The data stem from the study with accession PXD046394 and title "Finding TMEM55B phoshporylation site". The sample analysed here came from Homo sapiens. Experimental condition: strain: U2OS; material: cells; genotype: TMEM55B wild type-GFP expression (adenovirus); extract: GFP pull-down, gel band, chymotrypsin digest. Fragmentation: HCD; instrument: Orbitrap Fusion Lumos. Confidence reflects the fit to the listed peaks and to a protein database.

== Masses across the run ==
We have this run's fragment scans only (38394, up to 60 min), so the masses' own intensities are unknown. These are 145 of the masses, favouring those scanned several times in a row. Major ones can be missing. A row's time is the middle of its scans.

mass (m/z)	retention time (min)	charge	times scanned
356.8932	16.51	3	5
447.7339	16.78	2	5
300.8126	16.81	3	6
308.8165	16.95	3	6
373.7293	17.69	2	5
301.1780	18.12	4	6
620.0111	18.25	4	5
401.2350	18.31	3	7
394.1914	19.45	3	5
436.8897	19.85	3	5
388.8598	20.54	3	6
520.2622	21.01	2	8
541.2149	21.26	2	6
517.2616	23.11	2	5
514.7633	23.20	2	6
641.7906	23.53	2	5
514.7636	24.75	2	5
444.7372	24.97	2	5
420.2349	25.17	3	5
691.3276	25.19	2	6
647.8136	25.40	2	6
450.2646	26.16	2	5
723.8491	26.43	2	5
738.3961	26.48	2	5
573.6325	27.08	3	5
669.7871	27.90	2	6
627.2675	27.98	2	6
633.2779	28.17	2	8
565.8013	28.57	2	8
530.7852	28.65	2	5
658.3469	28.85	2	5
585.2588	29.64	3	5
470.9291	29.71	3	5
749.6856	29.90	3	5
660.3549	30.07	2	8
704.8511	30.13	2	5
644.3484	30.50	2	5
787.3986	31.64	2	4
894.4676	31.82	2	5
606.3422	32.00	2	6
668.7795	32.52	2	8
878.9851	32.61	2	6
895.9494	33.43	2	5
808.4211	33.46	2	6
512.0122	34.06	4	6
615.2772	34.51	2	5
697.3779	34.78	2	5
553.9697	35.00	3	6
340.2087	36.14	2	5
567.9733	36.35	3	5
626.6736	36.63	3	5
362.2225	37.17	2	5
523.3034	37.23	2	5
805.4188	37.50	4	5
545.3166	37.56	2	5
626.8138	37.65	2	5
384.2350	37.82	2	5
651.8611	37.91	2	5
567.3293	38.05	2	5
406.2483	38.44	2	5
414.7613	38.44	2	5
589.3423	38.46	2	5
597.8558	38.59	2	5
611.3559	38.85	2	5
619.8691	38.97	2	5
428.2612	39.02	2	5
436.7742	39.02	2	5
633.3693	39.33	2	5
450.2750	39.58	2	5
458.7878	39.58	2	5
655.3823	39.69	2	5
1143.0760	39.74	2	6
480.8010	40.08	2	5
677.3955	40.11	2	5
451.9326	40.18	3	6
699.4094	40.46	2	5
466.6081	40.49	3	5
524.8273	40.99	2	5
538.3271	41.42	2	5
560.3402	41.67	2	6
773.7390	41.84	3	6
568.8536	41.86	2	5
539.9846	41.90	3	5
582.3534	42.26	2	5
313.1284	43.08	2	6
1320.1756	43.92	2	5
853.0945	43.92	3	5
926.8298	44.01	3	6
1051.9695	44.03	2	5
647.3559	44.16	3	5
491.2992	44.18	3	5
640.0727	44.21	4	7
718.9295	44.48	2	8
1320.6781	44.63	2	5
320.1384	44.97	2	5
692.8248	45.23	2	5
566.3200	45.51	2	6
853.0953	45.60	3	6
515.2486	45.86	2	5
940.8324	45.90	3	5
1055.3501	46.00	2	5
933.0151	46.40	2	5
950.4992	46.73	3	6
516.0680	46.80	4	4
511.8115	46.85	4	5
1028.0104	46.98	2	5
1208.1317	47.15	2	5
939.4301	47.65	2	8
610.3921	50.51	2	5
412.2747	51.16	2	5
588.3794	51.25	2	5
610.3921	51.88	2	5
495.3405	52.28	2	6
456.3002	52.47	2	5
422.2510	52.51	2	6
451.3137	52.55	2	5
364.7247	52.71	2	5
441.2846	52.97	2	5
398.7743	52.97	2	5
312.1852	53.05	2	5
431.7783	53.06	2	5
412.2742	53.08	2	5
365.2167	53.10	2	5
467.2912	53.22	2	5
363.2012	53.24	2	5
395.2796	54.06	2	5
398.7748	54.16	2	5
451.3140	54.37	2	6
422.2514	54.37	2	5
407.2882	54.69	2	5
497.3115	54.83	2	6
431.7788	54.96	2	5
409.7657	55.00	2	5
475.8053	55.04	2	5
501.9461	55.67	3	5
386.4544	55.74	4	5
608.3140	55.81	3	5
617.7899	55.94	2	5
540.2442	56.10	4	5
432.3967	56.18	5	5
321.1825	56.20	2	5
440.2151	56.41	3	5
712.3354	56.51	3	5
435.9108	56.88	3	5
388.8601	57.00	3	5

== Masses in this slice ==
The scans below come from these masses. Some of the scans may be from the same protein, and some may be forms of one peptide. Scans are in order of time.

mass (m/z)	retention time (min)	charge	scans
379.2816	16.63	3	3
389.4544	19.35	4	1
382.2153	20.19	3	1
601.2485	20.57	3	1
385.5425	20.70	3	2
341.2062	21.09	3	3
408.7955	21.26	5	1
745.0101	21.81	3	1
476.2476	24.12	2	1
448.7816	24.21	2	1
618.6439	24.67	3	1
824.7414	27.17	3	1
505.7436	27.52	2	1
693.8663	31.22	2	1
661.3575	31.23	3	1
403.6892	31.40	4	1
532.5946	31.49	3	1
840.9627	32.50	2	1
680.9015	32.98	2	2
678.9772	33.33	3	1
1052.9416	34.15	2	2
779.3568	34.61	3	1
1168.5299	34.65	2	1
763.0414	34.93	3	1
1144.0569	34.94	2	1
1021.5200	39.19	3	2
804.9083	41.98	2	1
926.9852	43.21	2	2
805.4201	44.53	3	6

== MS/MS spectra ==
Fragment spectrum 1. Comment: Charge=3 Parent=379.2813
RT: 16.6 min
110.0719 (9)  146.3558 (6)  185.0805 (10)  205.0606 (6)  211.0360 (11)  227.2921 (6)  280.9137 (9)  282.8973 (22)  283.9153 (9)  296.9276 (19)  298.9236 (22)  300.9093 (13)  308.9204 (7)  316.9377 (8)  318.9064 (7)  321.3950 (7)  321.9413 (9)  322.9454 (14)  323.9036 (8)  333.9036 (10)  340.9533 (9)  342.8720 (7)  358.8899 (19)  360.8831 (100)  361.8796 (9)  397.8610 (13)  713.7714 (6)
Call: no confident match

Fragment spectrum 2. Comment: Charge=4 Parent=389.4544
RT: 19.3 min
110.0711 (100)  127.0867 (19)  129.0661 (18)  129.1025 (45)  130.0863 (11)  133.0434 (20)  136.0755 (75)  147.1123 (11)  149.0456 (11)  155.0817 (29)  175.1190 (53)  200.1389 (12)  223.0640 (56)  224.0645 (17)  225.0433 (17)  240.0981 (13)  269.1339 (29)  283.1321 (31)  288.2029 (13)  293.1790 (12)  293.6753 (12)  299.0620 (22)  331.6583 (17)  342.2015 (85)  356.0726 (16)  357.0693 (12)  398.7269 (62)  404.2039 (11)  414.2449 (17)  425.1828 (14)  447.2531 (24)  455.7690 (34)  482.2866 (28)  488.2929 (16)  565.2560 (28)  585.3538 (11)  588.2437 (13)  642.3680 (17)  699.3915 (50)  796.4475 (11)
Call: GLHC[Carbamidomethyl]PPPPGGPGAGKR
Estimated confidence: very strong, 99%
Ion assignments:
110.0711	imm. H
398.7269	y9++
175.1190	y1
699.3915	y8
283.1321	b5++
155.0817	internal PG
565.2560	b5
447.2531	y10++
133.0434	imm. C(cam)
127.0867	internal PG-CO
129.0661	internal GA
331.6583	b6++
642.3680	y7
414.2449	y4-NH3
488.2929	y5
293.1790	y6++
796.4475	y9
585.3538	y6

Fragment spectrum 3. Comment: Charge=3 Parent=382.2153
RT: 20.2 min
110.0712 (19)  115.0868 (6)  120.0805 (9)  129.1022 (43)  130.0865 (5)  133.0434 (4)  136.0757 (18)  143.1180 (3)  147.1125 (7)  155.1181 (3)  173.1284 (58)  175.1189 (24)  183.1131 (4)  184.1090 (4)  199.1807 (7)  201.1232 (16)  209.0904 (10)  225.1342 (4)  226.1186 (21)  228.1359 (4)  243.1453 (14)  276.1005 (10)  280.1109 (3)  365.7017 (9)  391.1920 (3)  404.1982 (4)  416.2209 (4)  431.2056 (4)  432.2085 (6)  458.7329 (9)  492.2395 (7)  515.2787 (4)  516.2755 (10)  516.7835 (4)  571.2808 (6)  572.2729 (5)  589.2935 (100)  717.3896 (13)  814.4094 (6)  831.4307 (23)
Call: LSINKPTSER
Estimated confidence: very strong, 99%
Ion assignments:
589.2935	y5
173.1284	a2
175.1189	y1
831.4307	y7
201.1232	b2
243.1453	internal NK
717.3896	y6
516.2755	y9++
492.2395	y4
814.4094	y7-NH3
571.2808	y5-H2O
572.2729	y5-NH3
183.1131	b2-H2O
416.2209	y7++
228.1359	internal IN
391.1920	y3

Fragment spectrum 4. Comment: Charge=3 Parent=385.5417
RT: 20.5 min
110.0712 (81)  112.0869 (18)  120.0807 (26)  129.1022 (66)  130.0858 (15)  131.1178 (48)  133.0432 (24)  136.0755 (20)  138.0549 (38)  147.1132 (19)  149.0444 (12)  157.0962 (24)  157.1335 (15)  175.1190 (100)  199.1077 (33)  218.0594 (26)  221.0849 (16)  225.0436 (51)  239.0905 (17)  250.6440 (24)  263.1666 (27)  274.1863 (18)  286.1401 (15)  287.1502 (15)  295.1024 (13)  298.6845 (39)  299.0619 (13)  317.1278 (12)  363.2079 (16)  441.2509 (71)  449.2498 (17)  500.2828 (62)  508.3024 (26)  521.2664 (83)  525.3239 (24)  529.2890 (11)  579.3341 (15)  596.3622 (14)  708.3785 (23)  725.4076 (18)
Call: LC[Carbamidomethyl]GVEAPPRR
Estimated confidence: very strong, 99%
Ion assignments:
175.1190	y1
521.2664	y9++
441.2509	y8++
298.6845	y5++
263.1666	y4++
508.3024	y4-NH3
133.0432	imm. C(cam)
525.3239	y4
708.3785	y6-NH3
112.0869	imm. R-NH3
725.4076	y6
363.2079	y6++
579.3341	y5-NH3
286.1401	internal GVE
596.3622	y5
317.1278	internal C[Carbamidomethyl]GV

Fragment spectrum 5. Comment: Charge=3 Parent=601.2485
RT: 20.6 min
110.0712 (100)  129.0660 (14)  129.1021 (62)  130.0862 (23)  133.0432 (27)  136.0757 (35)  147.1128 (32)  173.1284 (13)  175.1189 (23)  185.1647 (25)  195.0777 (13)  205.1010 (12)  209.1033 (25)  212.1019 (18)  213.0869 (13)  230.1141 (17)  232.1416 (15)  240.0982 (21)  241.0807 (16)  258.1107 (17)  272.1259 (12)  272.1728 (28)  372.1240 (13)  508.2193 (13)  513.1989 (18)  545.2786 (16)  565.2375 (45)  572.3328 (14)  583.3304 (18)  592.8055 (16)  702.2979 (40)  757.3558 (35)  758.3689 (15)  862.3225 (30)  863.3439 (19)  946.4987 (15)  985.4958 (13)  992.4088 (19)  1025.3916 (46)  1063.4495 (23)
Call: QEMTSTVYC[Carbamidomethyl]HGGGSC[Carbamidomethyl]K
Estimated confidence: strong, 90%
Ion assignments:
110.0712	imm. H
129.1021	y1-H2O
1025.3916	y9
565.2375	y6
702.2979	y7
136.0757	imm. Y
147.1128	y1
862.3225	y8
133.0432	imm. C(cam)
130.0862	y1-NH3
240.0982	b2-H2O
513.1989	y9++
258.1107	b2
230.1141	a2
241.0807	b2-NH3
508.2193	y5
372.1240	b3-NH3

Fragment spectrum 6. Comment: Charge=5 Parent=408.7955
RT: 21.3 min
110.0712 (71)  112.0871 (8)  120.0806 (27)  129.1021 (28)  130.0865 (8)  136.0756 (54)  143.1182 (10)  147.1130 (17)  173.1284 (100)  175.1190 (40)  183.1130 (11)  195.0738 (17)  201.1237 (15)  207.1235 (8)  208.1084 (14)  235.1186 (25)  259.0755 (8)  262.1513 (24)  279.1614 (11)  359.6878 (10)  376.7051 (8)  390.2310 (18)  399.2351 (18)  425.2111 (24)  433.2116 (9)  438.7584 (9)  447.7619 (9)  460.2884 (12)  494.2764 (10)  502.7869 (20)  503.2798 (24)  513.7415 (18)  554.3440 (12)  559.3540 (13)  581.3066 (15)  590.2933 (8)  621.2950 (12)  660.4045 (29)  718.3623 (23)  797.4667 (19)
Call: QM[Oxidation]LDHFQATPHHGVYSR
Estimated confidence: strong, 90%
Ion assignments:
110.0712	imm. H
136.0756	imm. Y
175.1190	y1
120.0806	imm. F
262.1513	y2
425.2111	y3
718.3623	y6
581.3066	y5
359.6878	y6++
259.0755	b2-NH3
112.0871	imm. R-NH3
Likely interfering peptide: TVQPHTVTALR (3+, m/z 408.23): b2 201.1237, y4 460.2884, y5 559.3540, y6 660.4045, y7 797.4667

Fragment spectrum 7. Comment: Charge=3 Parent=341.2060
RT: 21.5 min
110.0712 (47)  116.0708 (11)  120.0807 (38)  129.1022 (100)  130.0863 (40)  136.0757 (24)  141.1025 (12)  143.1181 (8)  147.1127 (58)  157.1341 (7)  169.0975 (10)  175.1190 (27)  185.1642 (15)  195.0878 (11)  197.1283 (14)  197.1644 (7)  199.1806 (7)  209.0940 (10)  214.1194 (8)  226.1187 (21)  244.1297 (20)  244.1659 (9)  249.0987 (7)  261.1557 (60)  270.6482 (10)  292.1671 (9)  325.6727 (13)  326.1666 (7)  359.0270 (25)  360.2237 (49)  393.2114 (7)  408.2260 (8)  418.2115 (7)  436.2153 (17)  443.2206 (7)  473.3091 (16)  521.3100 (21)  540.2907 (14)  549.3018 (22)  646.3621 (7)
Call: KYSGLIVNK
Estimated confidence: very strong, 99%
Ion assignments:
129.1022	y1-H2O
261.1557	y2
147.1127	y1
360.2237	y3
130.0863	y1-NH3
136.0757	imm. Y
549.3018	b5
521.3100	a5
244.1297	y2-NH3
436.2153	b4
473.3091	y4
292.1671	b2
408.2260	a4
418.2115	b4-H2O

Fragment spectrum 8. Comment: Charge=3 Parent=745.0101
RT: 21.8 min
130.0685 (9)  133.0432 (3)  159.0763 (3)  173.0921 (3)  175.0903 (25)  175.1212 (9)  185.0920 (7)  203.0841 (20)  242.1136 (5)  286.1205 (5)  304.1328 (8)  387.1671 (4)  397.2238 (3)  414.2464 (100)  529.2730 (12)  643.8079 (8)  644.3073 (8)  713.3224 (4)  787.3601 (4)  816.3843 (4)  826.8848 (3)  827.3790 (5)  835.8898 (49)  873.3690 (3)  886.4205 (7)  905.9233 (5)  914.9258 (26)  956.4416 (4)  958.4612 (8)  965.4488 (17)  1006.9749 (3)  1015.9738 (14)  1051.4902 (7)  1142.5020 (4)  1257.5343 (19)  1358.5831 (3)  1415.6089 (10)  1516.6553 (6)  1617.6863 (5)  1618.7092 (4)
Call: MATTGTPTADRGDAAATDDPAAR
Estimated confidence: very strong, 99%
Ion assignments:
414.2464	y4
835.8898	y17++
914.9258	y19++
175.0903	a2
203.0841	b2
965.4488	y20++
1015.9738	y21++
529.2730	y5
175.1212	y1
644.3073	y13++ isotope
304.1328	b3
958.4612	y10
643.8079	y13++
1051.4902	y22++
886.4205	y18++
905.9233	y19-H2O++
827.3790	y17-NH3++
286.1205	b3-H2O
816.3843	y8
956.4416	y20-H2O++
387.1671	b4-H2O
787.3601	y16++
397.2238	y4-NH3
826.8848	y17-H2O++
159.0763	internal TG
173.0921	internal AT
1006.9749	y21-H2O++

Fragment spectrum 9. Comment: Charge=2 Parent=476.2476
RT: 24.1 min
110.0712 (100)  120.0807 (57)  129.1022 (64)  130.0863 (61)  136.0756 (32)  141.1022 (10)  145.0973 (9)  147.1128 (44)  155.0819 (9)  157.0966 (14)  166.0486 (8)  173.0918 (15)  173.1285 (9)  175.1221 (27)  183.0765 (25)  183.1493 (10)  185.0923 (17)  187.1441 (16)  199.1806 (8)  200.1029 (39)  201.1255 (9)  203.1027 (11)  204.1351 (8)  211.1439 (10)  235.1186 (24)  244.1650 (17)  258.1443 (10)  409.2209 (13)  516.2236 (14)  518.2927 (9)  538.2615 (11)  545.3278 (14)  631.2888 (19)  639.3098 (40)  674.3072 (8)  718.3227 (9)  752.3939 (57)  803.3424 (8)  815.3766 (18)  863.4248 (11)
Call: AQLTEFSR
Estimated confidence: very strong, 99%
Ion assignments:
120.0807	imm. F
752.3939	y6
639.3098	y5
200.1029	b2
183.0765	b2-NH3
409.2209	y3
538.2615	y4
863.4248	y7-NH3

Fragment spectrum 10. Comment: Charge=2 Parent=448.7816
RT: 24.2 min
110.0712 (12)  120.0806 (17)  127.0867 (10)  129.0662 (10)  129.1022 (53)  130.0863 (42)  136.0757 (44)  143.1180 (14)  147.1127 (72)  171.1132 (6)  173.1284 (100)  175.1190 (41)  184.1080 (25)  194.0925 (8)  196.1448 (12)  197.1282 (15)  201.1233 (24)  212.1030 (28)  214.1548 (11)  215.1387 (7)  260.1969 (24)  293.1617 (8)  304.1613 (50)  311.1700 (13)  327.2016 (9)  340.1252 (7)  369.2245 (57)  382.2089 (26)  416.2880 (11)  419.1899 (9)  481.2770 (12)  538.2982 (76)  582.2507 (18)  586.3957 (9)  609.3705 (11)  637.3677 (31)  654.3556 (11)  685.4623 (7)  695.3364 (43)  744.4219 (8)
Call: [Gln->pyro-Glu]-QAKNIVLK
Estimated confidence: very strong, 98%
Ion assignments:
538.2982	b5
147.1127	y1
129.1022	y1-H2O
130.0863	y1-NH3
637.3677	b6
260.1969	y2
311.1700	b3
609.3705	a6
586.3957	y5
327.2016	internal NIV
293.1617	b3-H2O

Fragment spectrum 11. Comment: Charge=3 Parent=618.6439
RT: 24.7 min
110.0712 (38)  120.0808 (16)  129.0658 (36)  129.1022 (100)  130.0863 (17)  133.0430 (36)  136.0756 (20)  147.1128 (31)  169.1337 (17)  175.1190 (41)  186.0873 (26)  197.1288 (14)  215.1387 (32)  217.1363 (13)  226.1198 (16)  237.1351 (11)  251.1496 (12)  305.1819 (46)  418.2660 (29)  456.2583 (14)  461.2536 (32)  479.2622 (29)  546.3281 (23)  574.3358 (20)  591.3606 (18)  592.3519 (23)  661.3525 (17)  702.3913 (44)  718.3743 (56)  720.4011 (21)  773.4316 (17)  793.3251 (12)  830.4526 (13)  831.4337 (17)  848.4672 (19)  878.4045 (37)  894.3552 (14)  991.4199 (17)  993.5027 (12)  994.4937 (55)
Call: EIVHIQAGQC[Carbamidomethyl]GN[Deamidated]QIGTK
Estimated confidence: very strong, 98%
Ion assignments:
129.1022	y1-H2O
718.3743	y7
305.1819	y3
702.3913	b6-H2O
110.0712	imm. H
878.4045	y8
133.0430	imm. C(cam)
129.0658	internal AG
215.1387	a2
461.2536	b4-H2O
147.1128	y1
479.2622	b4
418.2660	y4
186.0873	internal GQ
592.3519	b5
546.3281	y5
720.4011	b6
574.3358	b5-H2O
848.4672	b8
831.4337	b8-NH3
661.3525	y6
773.4316	b7-H2O
130.0863	y1-NH3
830.4526	b8-H2O
251.1496	internal HI
237.1351	internal VH

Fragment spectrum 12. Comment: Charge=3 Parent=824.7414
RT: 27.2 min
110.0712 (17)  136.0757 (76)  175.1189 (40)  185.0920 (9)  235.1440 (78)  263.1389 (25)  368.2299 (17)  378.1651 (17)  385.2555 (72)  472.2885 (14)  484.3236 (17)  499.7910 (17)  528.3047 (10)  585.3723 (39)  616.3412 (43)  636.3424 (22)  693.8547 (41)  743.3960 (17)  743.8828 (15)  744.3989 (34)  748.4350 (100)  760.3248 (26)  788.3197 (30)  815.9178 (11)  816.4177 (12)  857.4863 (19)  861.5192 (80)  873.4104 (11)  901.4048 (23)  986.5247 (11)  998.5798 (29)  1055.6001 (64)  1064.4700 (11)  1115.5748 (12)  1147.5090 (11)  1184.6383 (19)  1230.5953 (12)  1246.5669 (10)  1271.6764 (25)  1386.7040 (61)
Call: DPGPPRPPAGATQDEELQGSPLSR
Estimated confidence: strong, 90%
Ion assignments:
616.3412	y6
175.1189	y1
744.3989	y7
857.4863	y8
472.2885	y4
1115.5748	y10
1230.5953	y11
986.5247	y9
185.0920	a2
Likely interfering peptide: YVDSEGHLYTVPIR (2+, m/z 824.92): b2 263.1389, b3 378.1651, y3 385.2555, y4 484.3236, y5 585.3723, y6 748.4350, b7 788.3197, y7 861.5192, b8 901.4048, y8 998.5798, y9 1055.6001, b9 1064.4700, y10 1184.6383, y11 1271.6764, y12 1386.7040

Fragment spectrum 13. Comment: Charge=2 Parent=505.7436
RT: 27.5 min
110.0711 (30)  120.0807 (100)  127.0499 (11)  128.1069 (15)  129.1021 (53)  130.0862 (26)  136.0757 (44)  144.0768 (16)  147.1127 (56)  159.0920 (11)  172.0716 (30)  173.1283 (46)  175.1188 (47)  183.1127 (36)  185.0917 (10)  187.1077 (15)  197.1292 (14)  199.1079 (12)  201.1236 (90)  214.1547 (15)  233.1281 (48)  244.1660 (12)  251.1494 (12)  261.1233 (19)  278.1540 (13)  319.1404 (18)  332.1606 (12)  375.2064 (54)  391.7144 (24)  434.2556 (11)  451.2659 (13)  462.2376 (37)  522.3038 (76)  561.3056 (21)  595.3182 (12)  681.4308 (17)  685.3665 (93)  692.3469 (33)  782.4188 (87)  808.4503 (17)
Call: NGFMVSPMK
Estimated confidence: very strong, 99%
Ion assignments:
120.0807	imm. F
147.1127	y1
375.2064	y3
129.1021	y1-H2O
462.2376	y4
692.3469	y6
172.0716	b2
130.0862	y1-NH3
561.3056	y5
261.1233	y2-NH3
319.1404	b3
144.0768	a2
278.1540	y2

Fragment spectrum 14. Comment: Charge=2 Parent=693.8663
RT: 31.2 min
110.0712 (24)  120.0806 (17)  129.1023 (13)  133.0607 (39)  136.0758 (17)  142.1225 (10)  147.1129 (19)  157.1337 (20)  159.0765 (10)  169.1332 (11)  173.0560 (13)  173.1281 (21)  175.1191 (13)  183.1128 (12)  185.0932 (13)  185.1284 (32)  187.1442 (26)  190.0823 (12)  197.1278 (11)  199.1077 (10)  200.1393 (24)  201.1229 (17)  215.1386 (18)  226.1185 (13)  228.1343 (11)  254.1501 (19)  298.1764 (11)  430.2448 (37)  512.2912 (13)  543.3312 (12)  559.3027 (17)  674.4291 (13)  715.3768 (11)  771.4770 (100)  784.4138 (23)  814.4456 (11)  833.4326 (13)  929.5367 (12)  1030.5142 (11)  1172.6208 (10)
Call: LAATSEVGDLPWK
Estimated confidence: very strong, 99%
Ion assignments:
430.2448	y3
185.1284	b2
157.1337	a2
147.1129	y1
129.1023	y1-H2O
543.3312	y4
1030.5142	y9
715.3768	y6
814.4456	y7

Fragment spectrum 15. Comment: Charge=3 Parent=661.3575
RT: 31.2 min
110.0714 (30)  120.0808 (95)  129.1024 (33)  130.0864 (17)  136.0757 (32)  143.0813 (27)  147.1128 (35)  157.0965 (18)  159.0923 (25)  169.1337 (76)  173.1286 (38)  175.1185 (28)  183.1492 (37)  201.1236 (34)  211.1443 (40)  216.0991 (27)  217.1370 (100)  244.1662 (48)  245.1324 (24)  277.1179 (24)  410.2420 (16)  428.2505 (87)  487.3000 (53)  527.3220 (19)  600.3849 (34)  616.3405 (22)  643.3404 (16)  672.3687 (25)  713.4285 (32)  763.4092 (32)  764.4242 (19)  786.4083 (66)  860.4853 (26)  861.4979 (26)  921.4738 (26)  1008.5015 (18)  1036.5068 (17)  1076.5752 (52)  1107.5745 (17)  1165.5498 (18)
Call: LPLSPPLVEDSAFEPSRK
Estimated confidence: very strong, 99%
Ion assignments:
120.0808	imm. F
786.4083	y14++
487.3000	y4
211.1443	b2
183.1492	a2
147.1128	y1
129.1024	y1-H2O
763.4092	y6
921.4738	y8
616.3405	y5
1165.5498	y10
130.0864	y1-NH3
1036.5068	y9

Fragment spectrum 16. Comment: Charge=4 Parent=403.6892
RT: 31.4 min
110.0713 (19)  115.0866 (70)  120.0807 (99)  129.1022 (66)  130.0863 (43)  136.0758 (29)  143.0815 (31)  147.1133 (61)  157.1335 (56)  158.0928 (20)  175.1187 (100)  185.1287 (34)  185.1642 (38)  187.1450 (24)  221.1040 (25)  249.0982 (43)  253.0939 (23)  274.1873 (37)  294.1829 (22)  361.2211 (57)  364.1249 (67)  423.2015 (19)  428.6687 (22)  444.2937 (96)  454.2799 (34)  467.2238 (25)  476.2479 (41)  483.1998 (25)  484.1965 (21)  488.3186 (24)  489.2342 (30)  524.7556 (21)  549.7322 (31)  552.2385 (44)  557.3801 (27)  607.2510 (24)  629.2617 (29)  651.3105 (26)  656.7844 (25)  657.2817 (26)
Call: AALVDLEPGTMDSVR with a calcium ion in place of two protons (+37.947 Da) (unlocalised)
Estimated confidence: weak, 40%
Runners-up: something else (weak, 60%)
Ion assignments:
175.1187	y1
115.0866	a2
361.2211	y3
476.2479	y4
274.1873	y2
143.0815	b2
629.2617	y11++
158.0928	y1-NH3
423.2015	y8-NH3++

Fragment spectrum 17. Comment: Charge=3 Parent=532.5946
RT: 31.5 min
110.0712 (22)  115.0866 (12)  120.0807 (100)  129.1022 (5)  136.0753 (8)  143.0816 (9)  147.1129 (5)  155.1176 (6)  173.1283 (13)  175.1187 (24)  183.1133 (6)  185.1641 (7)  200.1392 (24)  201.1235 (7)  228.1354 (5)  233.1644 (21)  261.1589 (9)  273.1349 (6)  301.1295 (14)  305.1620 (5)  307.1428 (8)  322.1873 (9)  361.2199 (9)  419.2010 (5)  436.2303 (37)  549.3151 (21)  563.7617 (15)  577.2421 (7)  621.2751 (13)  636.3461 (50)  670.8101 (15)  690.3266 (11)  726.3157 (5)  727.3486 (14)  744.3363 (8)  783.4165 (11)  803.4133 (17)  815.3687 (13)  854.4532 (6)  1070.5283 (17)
Call: AALVDLEPGTMDSVR, carrying a sodium ion in place of a proton (+21.982 Da) at an undetermined site
Estimated confidence: weak, 40%
Runners-up: something else (weak, 60%)
Ion assignments:
175.1187	y1
563.7617	y10++
670.8101	y12++
727.3486	y13++
621.2751	y11++
115.0866	a2
690.3266	y6-H2O
143.0816	b2
361.2199	y3

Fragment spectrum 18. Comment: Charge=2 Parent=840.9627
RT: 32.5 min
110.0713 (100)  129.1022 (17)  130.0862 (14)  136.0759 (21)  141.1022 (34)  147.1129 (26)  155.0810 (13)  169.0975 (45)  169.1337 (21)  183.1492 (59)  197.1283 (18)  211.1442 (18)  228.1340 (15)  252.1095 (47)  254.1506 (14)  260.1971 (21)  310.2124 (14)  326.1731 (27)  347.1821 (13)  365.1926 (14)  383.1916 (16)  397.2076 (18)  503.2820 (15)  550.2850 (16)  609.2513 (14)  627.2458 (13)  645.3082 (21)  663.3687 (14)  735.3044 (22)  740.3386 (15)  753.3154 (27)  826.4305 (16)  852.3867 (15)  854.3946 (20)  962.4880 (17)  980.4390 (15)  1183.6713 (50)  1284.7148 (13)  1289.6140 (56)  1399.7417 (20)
Call: APIDTPTQQLIQDIK
Estimated confidence: very strong, 99%
Ion assignments:
1183.6713	y10
169.0975	b2
141.1022	a2
326.1731	internal PID
147.1129	y1
260.1971	y2
1399.7417	y12
397.2076	b4
129.1022	y1-H2O
503.2820	y4
130.0862	y1-NH3
1284.7148	y11

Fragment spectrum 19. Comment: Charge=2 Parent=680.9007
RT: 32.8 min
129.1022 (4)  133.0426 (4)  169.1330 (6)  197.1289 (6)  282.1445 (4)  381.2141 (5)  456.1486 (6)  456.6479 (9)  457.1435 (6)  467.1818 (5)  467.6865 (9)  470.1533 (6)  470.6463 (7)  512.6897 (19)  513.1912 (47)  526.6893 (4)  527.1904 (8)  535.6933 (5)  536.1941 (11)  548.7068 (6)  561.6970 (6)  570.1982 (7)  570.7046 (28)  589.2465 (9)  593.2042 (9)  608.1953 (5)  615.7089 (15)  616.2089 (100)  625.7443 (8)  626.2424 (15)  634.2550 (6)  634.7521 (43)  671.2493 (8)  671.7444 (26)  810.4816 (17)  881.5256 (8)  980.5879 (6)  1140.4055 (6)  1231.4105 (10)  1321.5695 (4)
Call: [Acetyl]-AAPVVAPPGVVVSR
Estimated confidence: strong, 90%
Ion assignments:
810.4816	y8
881.5256	y9
980.5879	y10
381.2141	b4
282.1445	b3

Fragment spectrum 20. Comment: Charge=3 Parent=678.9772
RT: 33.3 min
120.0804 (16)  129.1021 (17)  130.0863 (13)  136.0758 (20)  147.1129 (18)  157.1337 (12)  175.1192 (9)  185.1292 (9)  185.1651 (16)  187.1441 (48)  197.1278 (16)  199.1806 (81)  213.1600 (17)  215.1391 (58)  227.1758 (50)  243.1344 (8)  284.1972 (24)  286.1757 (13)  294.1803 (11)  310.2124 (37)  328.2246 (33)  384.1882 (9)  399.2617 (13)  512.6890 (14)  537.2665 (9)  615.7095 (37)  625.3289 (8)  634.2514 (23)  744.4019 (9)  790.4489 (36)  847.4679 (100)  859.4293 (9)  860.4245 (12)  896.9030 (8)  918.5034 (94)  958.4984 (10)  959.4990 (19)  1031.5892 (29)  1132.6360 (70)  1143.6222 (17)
Call: unknown

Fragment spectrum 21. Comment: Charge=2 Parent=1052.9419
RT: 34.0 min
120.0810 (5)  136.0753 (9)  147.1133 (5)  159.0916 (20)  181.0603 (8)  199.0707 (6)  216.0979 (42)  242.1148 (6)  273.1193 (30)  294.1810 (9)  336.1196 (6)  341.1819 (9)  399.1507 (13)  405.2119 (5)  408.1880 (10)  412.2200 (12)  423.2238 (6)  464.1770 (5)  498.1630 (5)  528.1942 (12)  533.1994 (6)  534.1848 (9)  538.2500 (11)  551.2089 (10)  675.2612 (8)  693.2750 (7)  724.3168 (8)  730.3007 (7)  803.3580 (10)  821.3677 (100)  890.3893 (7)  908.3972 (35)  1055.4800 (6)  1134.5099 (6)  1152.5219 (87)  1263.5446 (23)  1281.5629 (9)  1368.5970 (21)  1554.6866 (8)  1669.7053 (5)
Call: SQGYDWSEPFSPGEDEFK
Estimated confidence: very strong, 99%
Ion assignments:
821.3677	y7
1152.5219	y10
216.0979	b2
908.3972	y8
273.1193	b3
1263.5446	y11-H2O
1368.5970	y12
159.0916	imm. W
399.1507	internal PGED
528.1942	internal PGEDE
538.2500	y4
803.3580	y7-H2O
551.2089	b5
136.0753	imm. Y
534.1848	b5-NH3
294.1810	y2
1281.5629	y11
724.3168	y6
675.2612	internal PGEDEF
1554.6866	y13
890.3893	y8-H2O
336.1196	internal GYD
1134.5099	y10-H2O
533.1994	b5-H2O
423.2238	y3
199.0707	b2-NH3
242.1148	internal SPG
1669.7053	y14
120.0810	imm. F
147.1133	y1
464.1770	internal QGYD
405.2119	y3-H2O

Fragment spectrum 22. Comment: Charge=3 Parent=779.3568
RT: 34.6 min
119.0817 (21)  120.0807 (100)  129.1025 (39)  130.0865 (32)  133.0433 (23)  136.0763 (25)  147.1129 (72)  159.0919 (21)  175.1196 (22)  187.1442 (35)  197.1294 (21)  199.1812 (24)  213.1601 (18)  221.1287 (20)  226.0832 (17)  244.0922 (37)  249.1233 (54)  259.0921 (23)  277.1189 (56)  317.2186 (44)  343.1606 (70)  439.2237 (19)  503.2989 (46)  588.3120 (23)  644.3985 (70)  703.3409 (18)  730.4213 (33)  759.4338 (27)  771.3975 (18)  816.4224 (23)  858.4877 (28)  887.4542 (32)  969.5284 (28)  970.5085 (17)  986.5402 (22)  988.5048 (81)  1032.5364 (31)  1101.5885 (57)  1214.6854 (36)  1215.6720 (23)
Call: AAGM[Oxidation]NMEEEEELQQNLWGLK
Estimated confidence: weak, 45%
Runners-up: AAGMNM[Oxidation]EEEEELQQNLWGLK (weak, 45%)
These differ only in where the modification sits.
Ion assignments (top candidate):
147.1129	y1
503.2989	y4
317.2186	y3
129.1025	y1-H2O
730.4213	y6
130.0865	y1-NH3
858.4877	y7
969.5284	y8-NH3
986.5402	y8
159.0919	imm. W

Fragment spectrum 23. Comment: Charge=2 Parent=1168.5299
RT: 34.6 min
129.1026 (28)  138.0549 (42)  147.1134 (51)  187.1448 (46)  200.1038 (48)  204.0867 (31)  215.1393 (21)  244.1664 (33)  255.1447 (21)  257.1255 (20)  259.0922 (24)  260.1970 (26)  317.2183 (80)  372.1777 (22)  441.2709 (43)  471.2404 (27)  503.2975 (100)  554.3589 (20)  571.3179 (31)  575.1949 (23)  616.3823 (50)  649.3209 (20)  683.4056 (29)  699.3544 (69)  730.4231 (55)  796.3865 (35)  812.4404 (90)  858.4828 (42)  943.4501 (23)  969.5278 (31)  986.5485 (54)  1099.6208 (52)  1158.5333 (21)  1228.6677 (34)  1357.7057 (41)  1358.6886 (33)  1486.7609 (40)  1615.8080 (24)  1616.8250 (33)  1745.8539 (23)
Call: AAGMNM[Oxidation]EEEEELQQNLWGLK
Estimated confidence: moderate, 80%
Runners-up: AAGM[Oxidation]NMEEEEELQQNLWGLK (very weak, 15%)
These differ only in where the modification sits.
Ion assignments (top candidate):
503.2975	y4
317.2183	y3
730.4231	y6
986.5485	y8
1099.6208	y9
147.1134	y1
616.3823	y5
200.1038	b3
858.4828	y7
1357.7057	y11
1486.7609	y12
1228.6677	y10
1616.8250	y13 isotope
969.5278	y8-NH3
129.1026	y1-H2O
260.1970	y2
259.0922	internal EE
1615.8080	y13
575.1949	b6-NH3
372.1777	internal EEL
257.1255	internal QQ

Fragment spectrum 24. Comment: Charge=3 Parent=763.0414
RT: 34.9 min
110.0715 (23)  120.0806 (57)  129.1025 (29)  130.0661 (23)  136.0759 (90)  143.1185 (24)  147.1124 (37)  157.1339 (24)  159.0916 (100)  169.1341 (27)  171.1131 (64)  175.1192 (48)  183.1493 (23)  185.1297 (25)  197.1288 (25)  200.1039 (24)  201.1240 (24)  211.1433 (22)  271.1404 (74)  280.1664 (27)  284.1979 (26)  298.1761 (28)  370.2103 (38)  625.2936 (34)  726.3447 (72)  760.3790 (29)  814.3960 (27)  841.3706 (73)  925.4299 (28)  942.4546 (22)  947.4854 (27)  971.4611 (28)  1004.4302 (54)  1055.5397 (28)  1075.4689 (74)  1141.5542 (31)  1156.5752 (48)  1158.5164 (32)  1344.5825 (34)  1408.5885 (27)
Call: VAIAGAPVTVWM[Oxidation]AYDTGYTER
Estimated confidence: strong, 90%
Ion assignments:
159.0916	imm. W
136.0759	imm. Y
1075.4689	y9
841.3706	y7
726.3447	y6
171.1131	b2
1004.4302	y8
175.1192	y1
1344.5825	y11-CH4SO
625.2936	y5
1158.5164	y10-CH4SO
298.1761	internal PVT
1408.5885	y11
169.1341	internal PV-CO
280.1664	internal PVT-H2O
284.1979	b3
185.1297	internal AI
197.1288	internal PV
143.1185	a2
201.1240	internal VT
157.1339	internal AI-CO
200.1039	internal AGA

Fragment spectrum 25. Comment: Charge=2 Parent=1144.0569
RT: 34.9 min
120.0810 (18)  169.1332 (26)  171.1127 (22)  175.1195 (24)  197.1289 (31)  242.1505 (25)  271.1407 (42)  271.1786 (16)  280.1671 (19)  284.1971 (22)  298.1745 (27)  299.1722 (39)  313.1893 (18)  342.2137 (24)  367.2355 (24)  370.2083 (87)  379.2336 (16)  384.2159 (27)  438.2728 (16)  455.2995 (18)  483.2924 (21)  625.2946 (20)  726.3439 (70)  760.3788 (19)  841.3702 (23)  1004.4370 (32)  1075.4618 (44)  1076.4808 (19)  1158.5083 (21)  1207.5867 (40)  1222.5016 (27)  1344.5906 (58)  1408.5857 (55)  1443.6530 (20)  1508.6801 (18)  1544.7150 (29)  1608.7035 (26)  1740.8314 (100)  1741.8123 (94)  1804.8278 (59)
The same neutral mass as scan 24, in a different charge state and at about the same time. Shared peaks include that scan's b3, y1, y5, y6, y7, y8, y9 and y11.
Call: VAIAGAPVTVWM[Oxidation]AYDTGYTER
Estimated confidence: very strong, 99%
Ion assignments:
1740.8314	y15-CH4SO
726.3439	y6
1804.8278	y15
1344.5906	y11-CH4SO
1408.5857	y11
1075.4618	y9
1004.4370	y8
1222.5016	y10
298.1745	internal PVT
1608.7035	y13
242.1505	internal IAG
175.1195	y1
841.3702	y7
284.1971	b3
171.1127	b2
1158.5083	y10-CH4SO
483.2924	b6
625.2946	y5
1443.6530	y12-CH4SO
280.1671	internal PVT-H2O
455.2995	a6
313.1893	internal AIAG

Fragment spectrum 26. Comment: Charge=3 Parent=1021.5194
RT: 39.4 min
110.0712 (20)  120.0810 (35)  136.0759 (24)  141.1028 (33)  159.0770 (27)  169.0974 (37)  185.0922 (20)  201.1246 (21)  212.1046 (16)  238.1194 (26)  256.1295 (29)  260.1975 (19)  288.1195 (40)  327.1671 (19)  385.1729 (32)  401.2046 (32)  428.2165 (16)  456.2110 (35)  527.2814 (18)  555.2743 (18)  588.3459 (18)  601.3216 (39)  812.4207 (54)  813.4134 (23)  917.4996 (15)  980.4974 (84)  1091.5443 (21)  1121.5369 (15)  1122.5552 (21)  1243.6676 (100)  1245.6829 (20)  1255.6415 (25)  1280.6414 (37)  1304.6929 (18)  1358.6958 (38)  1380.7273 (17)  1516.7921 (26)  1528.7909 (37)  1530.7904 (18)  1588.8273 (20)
Call: APSAEVEMTAYVILAHVTAQPAPNPEDLK
Estimated confidence: strong, 90%
Ion assignments:
980.4974	y9
812.4207	y7
288.1195	internal SAE
601.3216	y5
169.0974	b2
1528.7909	b15-H2O
1280.6414	y12
456.2110	b5
141.1028	a2
385.1729	internal PSAE
256.1295	b3
159.0770	internal SA
238.1194	b3-H2O
1516.7921	y14
136.0759	imm. Y
1091.5443	y10-NH3
201.1246	internal VT
185.0922	internal PS
110.0712	imm. H
260.1975	y2
327.1671	b4
555.2743	b6
527.2814	a6
428.2165	a5
212.1046	internal PN

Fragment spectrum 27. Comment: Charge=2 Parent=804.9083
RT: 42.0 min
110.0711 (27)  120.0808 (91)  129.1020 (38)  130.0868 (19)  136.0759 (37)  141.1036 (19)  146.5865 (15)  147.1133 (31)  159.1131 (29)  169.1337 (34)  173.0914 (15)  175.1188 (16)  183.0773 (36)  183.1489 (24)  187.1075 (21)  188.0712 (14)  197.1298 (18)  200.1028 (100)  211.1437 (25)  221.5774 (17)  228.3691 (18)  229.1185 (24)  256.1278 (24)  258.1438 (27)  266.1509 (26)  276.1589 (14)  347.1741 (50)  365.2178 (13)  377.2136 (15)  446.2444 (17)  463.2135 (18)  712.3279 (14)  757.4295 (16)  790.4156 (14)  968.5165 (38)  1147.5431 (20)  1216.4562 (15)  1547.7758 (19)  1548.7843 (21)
Call: no peptide assigned

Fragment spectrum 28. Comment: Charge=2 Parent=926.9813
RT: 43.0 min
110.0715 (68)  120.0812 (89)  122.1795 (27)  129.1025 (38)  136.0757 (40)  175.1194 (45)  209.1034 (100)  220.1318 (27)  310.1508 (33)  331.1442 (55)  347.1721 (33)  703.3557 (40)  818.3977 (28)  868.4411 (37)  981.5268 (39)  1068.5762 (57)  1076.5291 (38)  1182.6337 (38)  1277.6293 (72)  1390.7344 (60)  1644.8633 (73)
Call: AHTSFQISLSVSYIGSR
Estimated confidence: strong, 90%
Ion assignments:
209.1034	b2
120.0812	imm. F
1644.8633	y15
110.0715	imm. H
1068.5762	y10
175.1194	y1
136.0757	imm. Y
981.5268	y9
868.4411	y8
310.1508	b3

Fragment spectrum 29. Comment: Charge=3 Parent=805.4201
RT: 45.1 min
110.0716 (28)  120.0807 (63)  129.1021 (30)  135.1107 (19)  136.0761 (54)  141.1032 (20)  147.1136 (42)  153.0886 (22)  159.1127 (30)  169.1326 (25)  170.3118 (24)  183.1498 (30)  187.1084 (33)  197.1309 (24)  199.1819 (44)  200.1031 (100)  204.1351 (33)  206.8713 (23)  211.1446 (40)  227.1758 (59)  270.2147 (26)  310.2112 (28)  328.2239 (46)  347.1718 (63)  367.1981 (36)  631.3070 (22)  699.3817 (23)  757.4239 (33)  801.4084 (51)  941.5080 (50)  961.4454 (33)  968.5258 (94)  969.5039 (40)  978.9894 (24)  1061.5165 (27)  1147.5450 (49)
Call: no peptide assigned

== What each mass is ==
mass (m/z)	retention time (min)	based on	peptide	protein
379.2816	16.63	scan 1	unlabelled	-
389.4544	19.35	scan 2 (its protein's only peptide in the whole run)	GLHC[Carbamidomethyl]PPPPGGPGAGKR	RXRB (rests on one peptide)
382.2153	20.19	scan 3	LSINKPTSER	NDC80
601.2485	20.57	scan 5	QEMTSTVYC[Carbamidomethyl]HGGGSC[Carbamidomethyl]K	MYO10
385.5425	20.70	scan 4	LC[Carbamidomethyl]GVEAPPRR	SGPP1
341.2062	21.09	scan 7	KYSGLIVNK	DPP9
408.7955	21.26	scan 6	QM[Oxidation]LDHFQATPHHGVYSR	DPP9
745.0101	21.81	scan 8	MATTGTPTADRGDAAATDDPAAR	DPP9
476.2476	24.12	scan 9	AQLTEFSR	PLEKHG4
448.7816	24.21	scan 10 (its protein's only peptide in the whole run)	[Gln->pyro-Glu]-QAKNIVLK	TMC3 (rests on one peptide)
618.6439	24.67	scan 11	EIVHIQAGQC[Carbamidomethyl]GN[Deamidated]QIGTK	TUBB6
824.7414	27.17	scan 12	DPGPPRPPAGATQDEELQGSPLSR	PLEKHG4
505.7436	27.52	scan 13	NGFMVSPMK	DPP9
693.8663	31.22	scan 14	LAATSEVGDLPWK	MYO10
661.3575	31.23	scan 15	LPLSPPLVEDSAFEPSRK	MOCS2
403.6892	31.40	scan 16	AALVDLEPGTMDSVR plus a calcium ion in place of two protons (+37.947 Da), site not determined (only a guess)	TUBB6, if the peptide is right
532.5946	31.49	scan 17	AALVDLEPGTMDSVR and a sodium ion in place of a proton (+21.982 Da), position not fixed by the fragments (only a guess)	TUBB6, if the peptide is right
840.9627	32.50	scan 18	APIDTPTQQLIQDIK	MYO10
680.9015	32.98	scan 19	[Acetyl]-AAPVVAPPGVVVSR	EIF2B5
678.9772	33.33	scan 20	unlabelled	-
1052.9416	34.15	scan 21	SQGYDWSEPFSPGEDEFK	DPP9
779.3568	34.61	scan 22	AAGM[Oxidation]NMEEEEELQQNLWGLK (site uncertain)	EIF2B5
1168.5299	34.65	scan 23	AAGMNM[Oxidation]EEEEELQQNLWGLK (site uncertain)	EIF2B5
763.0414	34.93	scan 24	VAIAGAPVTVWM[Oxidation]AYDTGYTER	DPP9
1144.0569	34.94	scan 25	VAIAGAPVTVWM[Oxidation]AYDTGYTER	DPP9
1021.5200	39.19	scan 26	APSAEVEMTAYVILAHVTAQPAPNPEDLK	A2M of Bos taurus, a contaminant
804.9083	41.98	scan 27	unlabelled	-
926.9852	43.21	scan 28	AHTSFQISLSVSYIGSR	A2M of Bos taurus, a contaminant
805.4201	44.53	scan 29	unlabelled	-

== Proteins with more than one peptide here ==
- Scans 5, 14 and 18: 3 peptides of Unconventional myosin-X (MYO10, Q9HD67). These scans cover residues 1500-1514, 1698-1713 and 1771-1783 of its 2058 residues.
- Scans 6, 7, 8, 13, 21, 24 and 25: 6 peptides of Dipeptidyl peptidase 9 (DPP9, Q86TI2). These scans cover residues 1-23, 43-51, 107-123, 168-176, 463-480 and 749-769 of its 863 residues.
- Scans 9 and 12: 2 peptides of Puratrophin-1 (PLEKHG4, Q58EX7). These scans cover residues 45-68 and 536-543 of its 1191 residues.
- Scans 19, 22 and 23: 2 peptides of Translation initiation factor eIF2B subunit epsilon (EIF2B5, Q13144). These scans cover residues 2-15 and 499-518 of its 721 residues.
- Scans 26 and 28: 2 peptides of Alpha-2-macroglobulin (A2M, Q7SIH1, Bos taurus), a common contaminant. These scans cover residues 1238-1266 and 1394-1410 of its 1510 residues.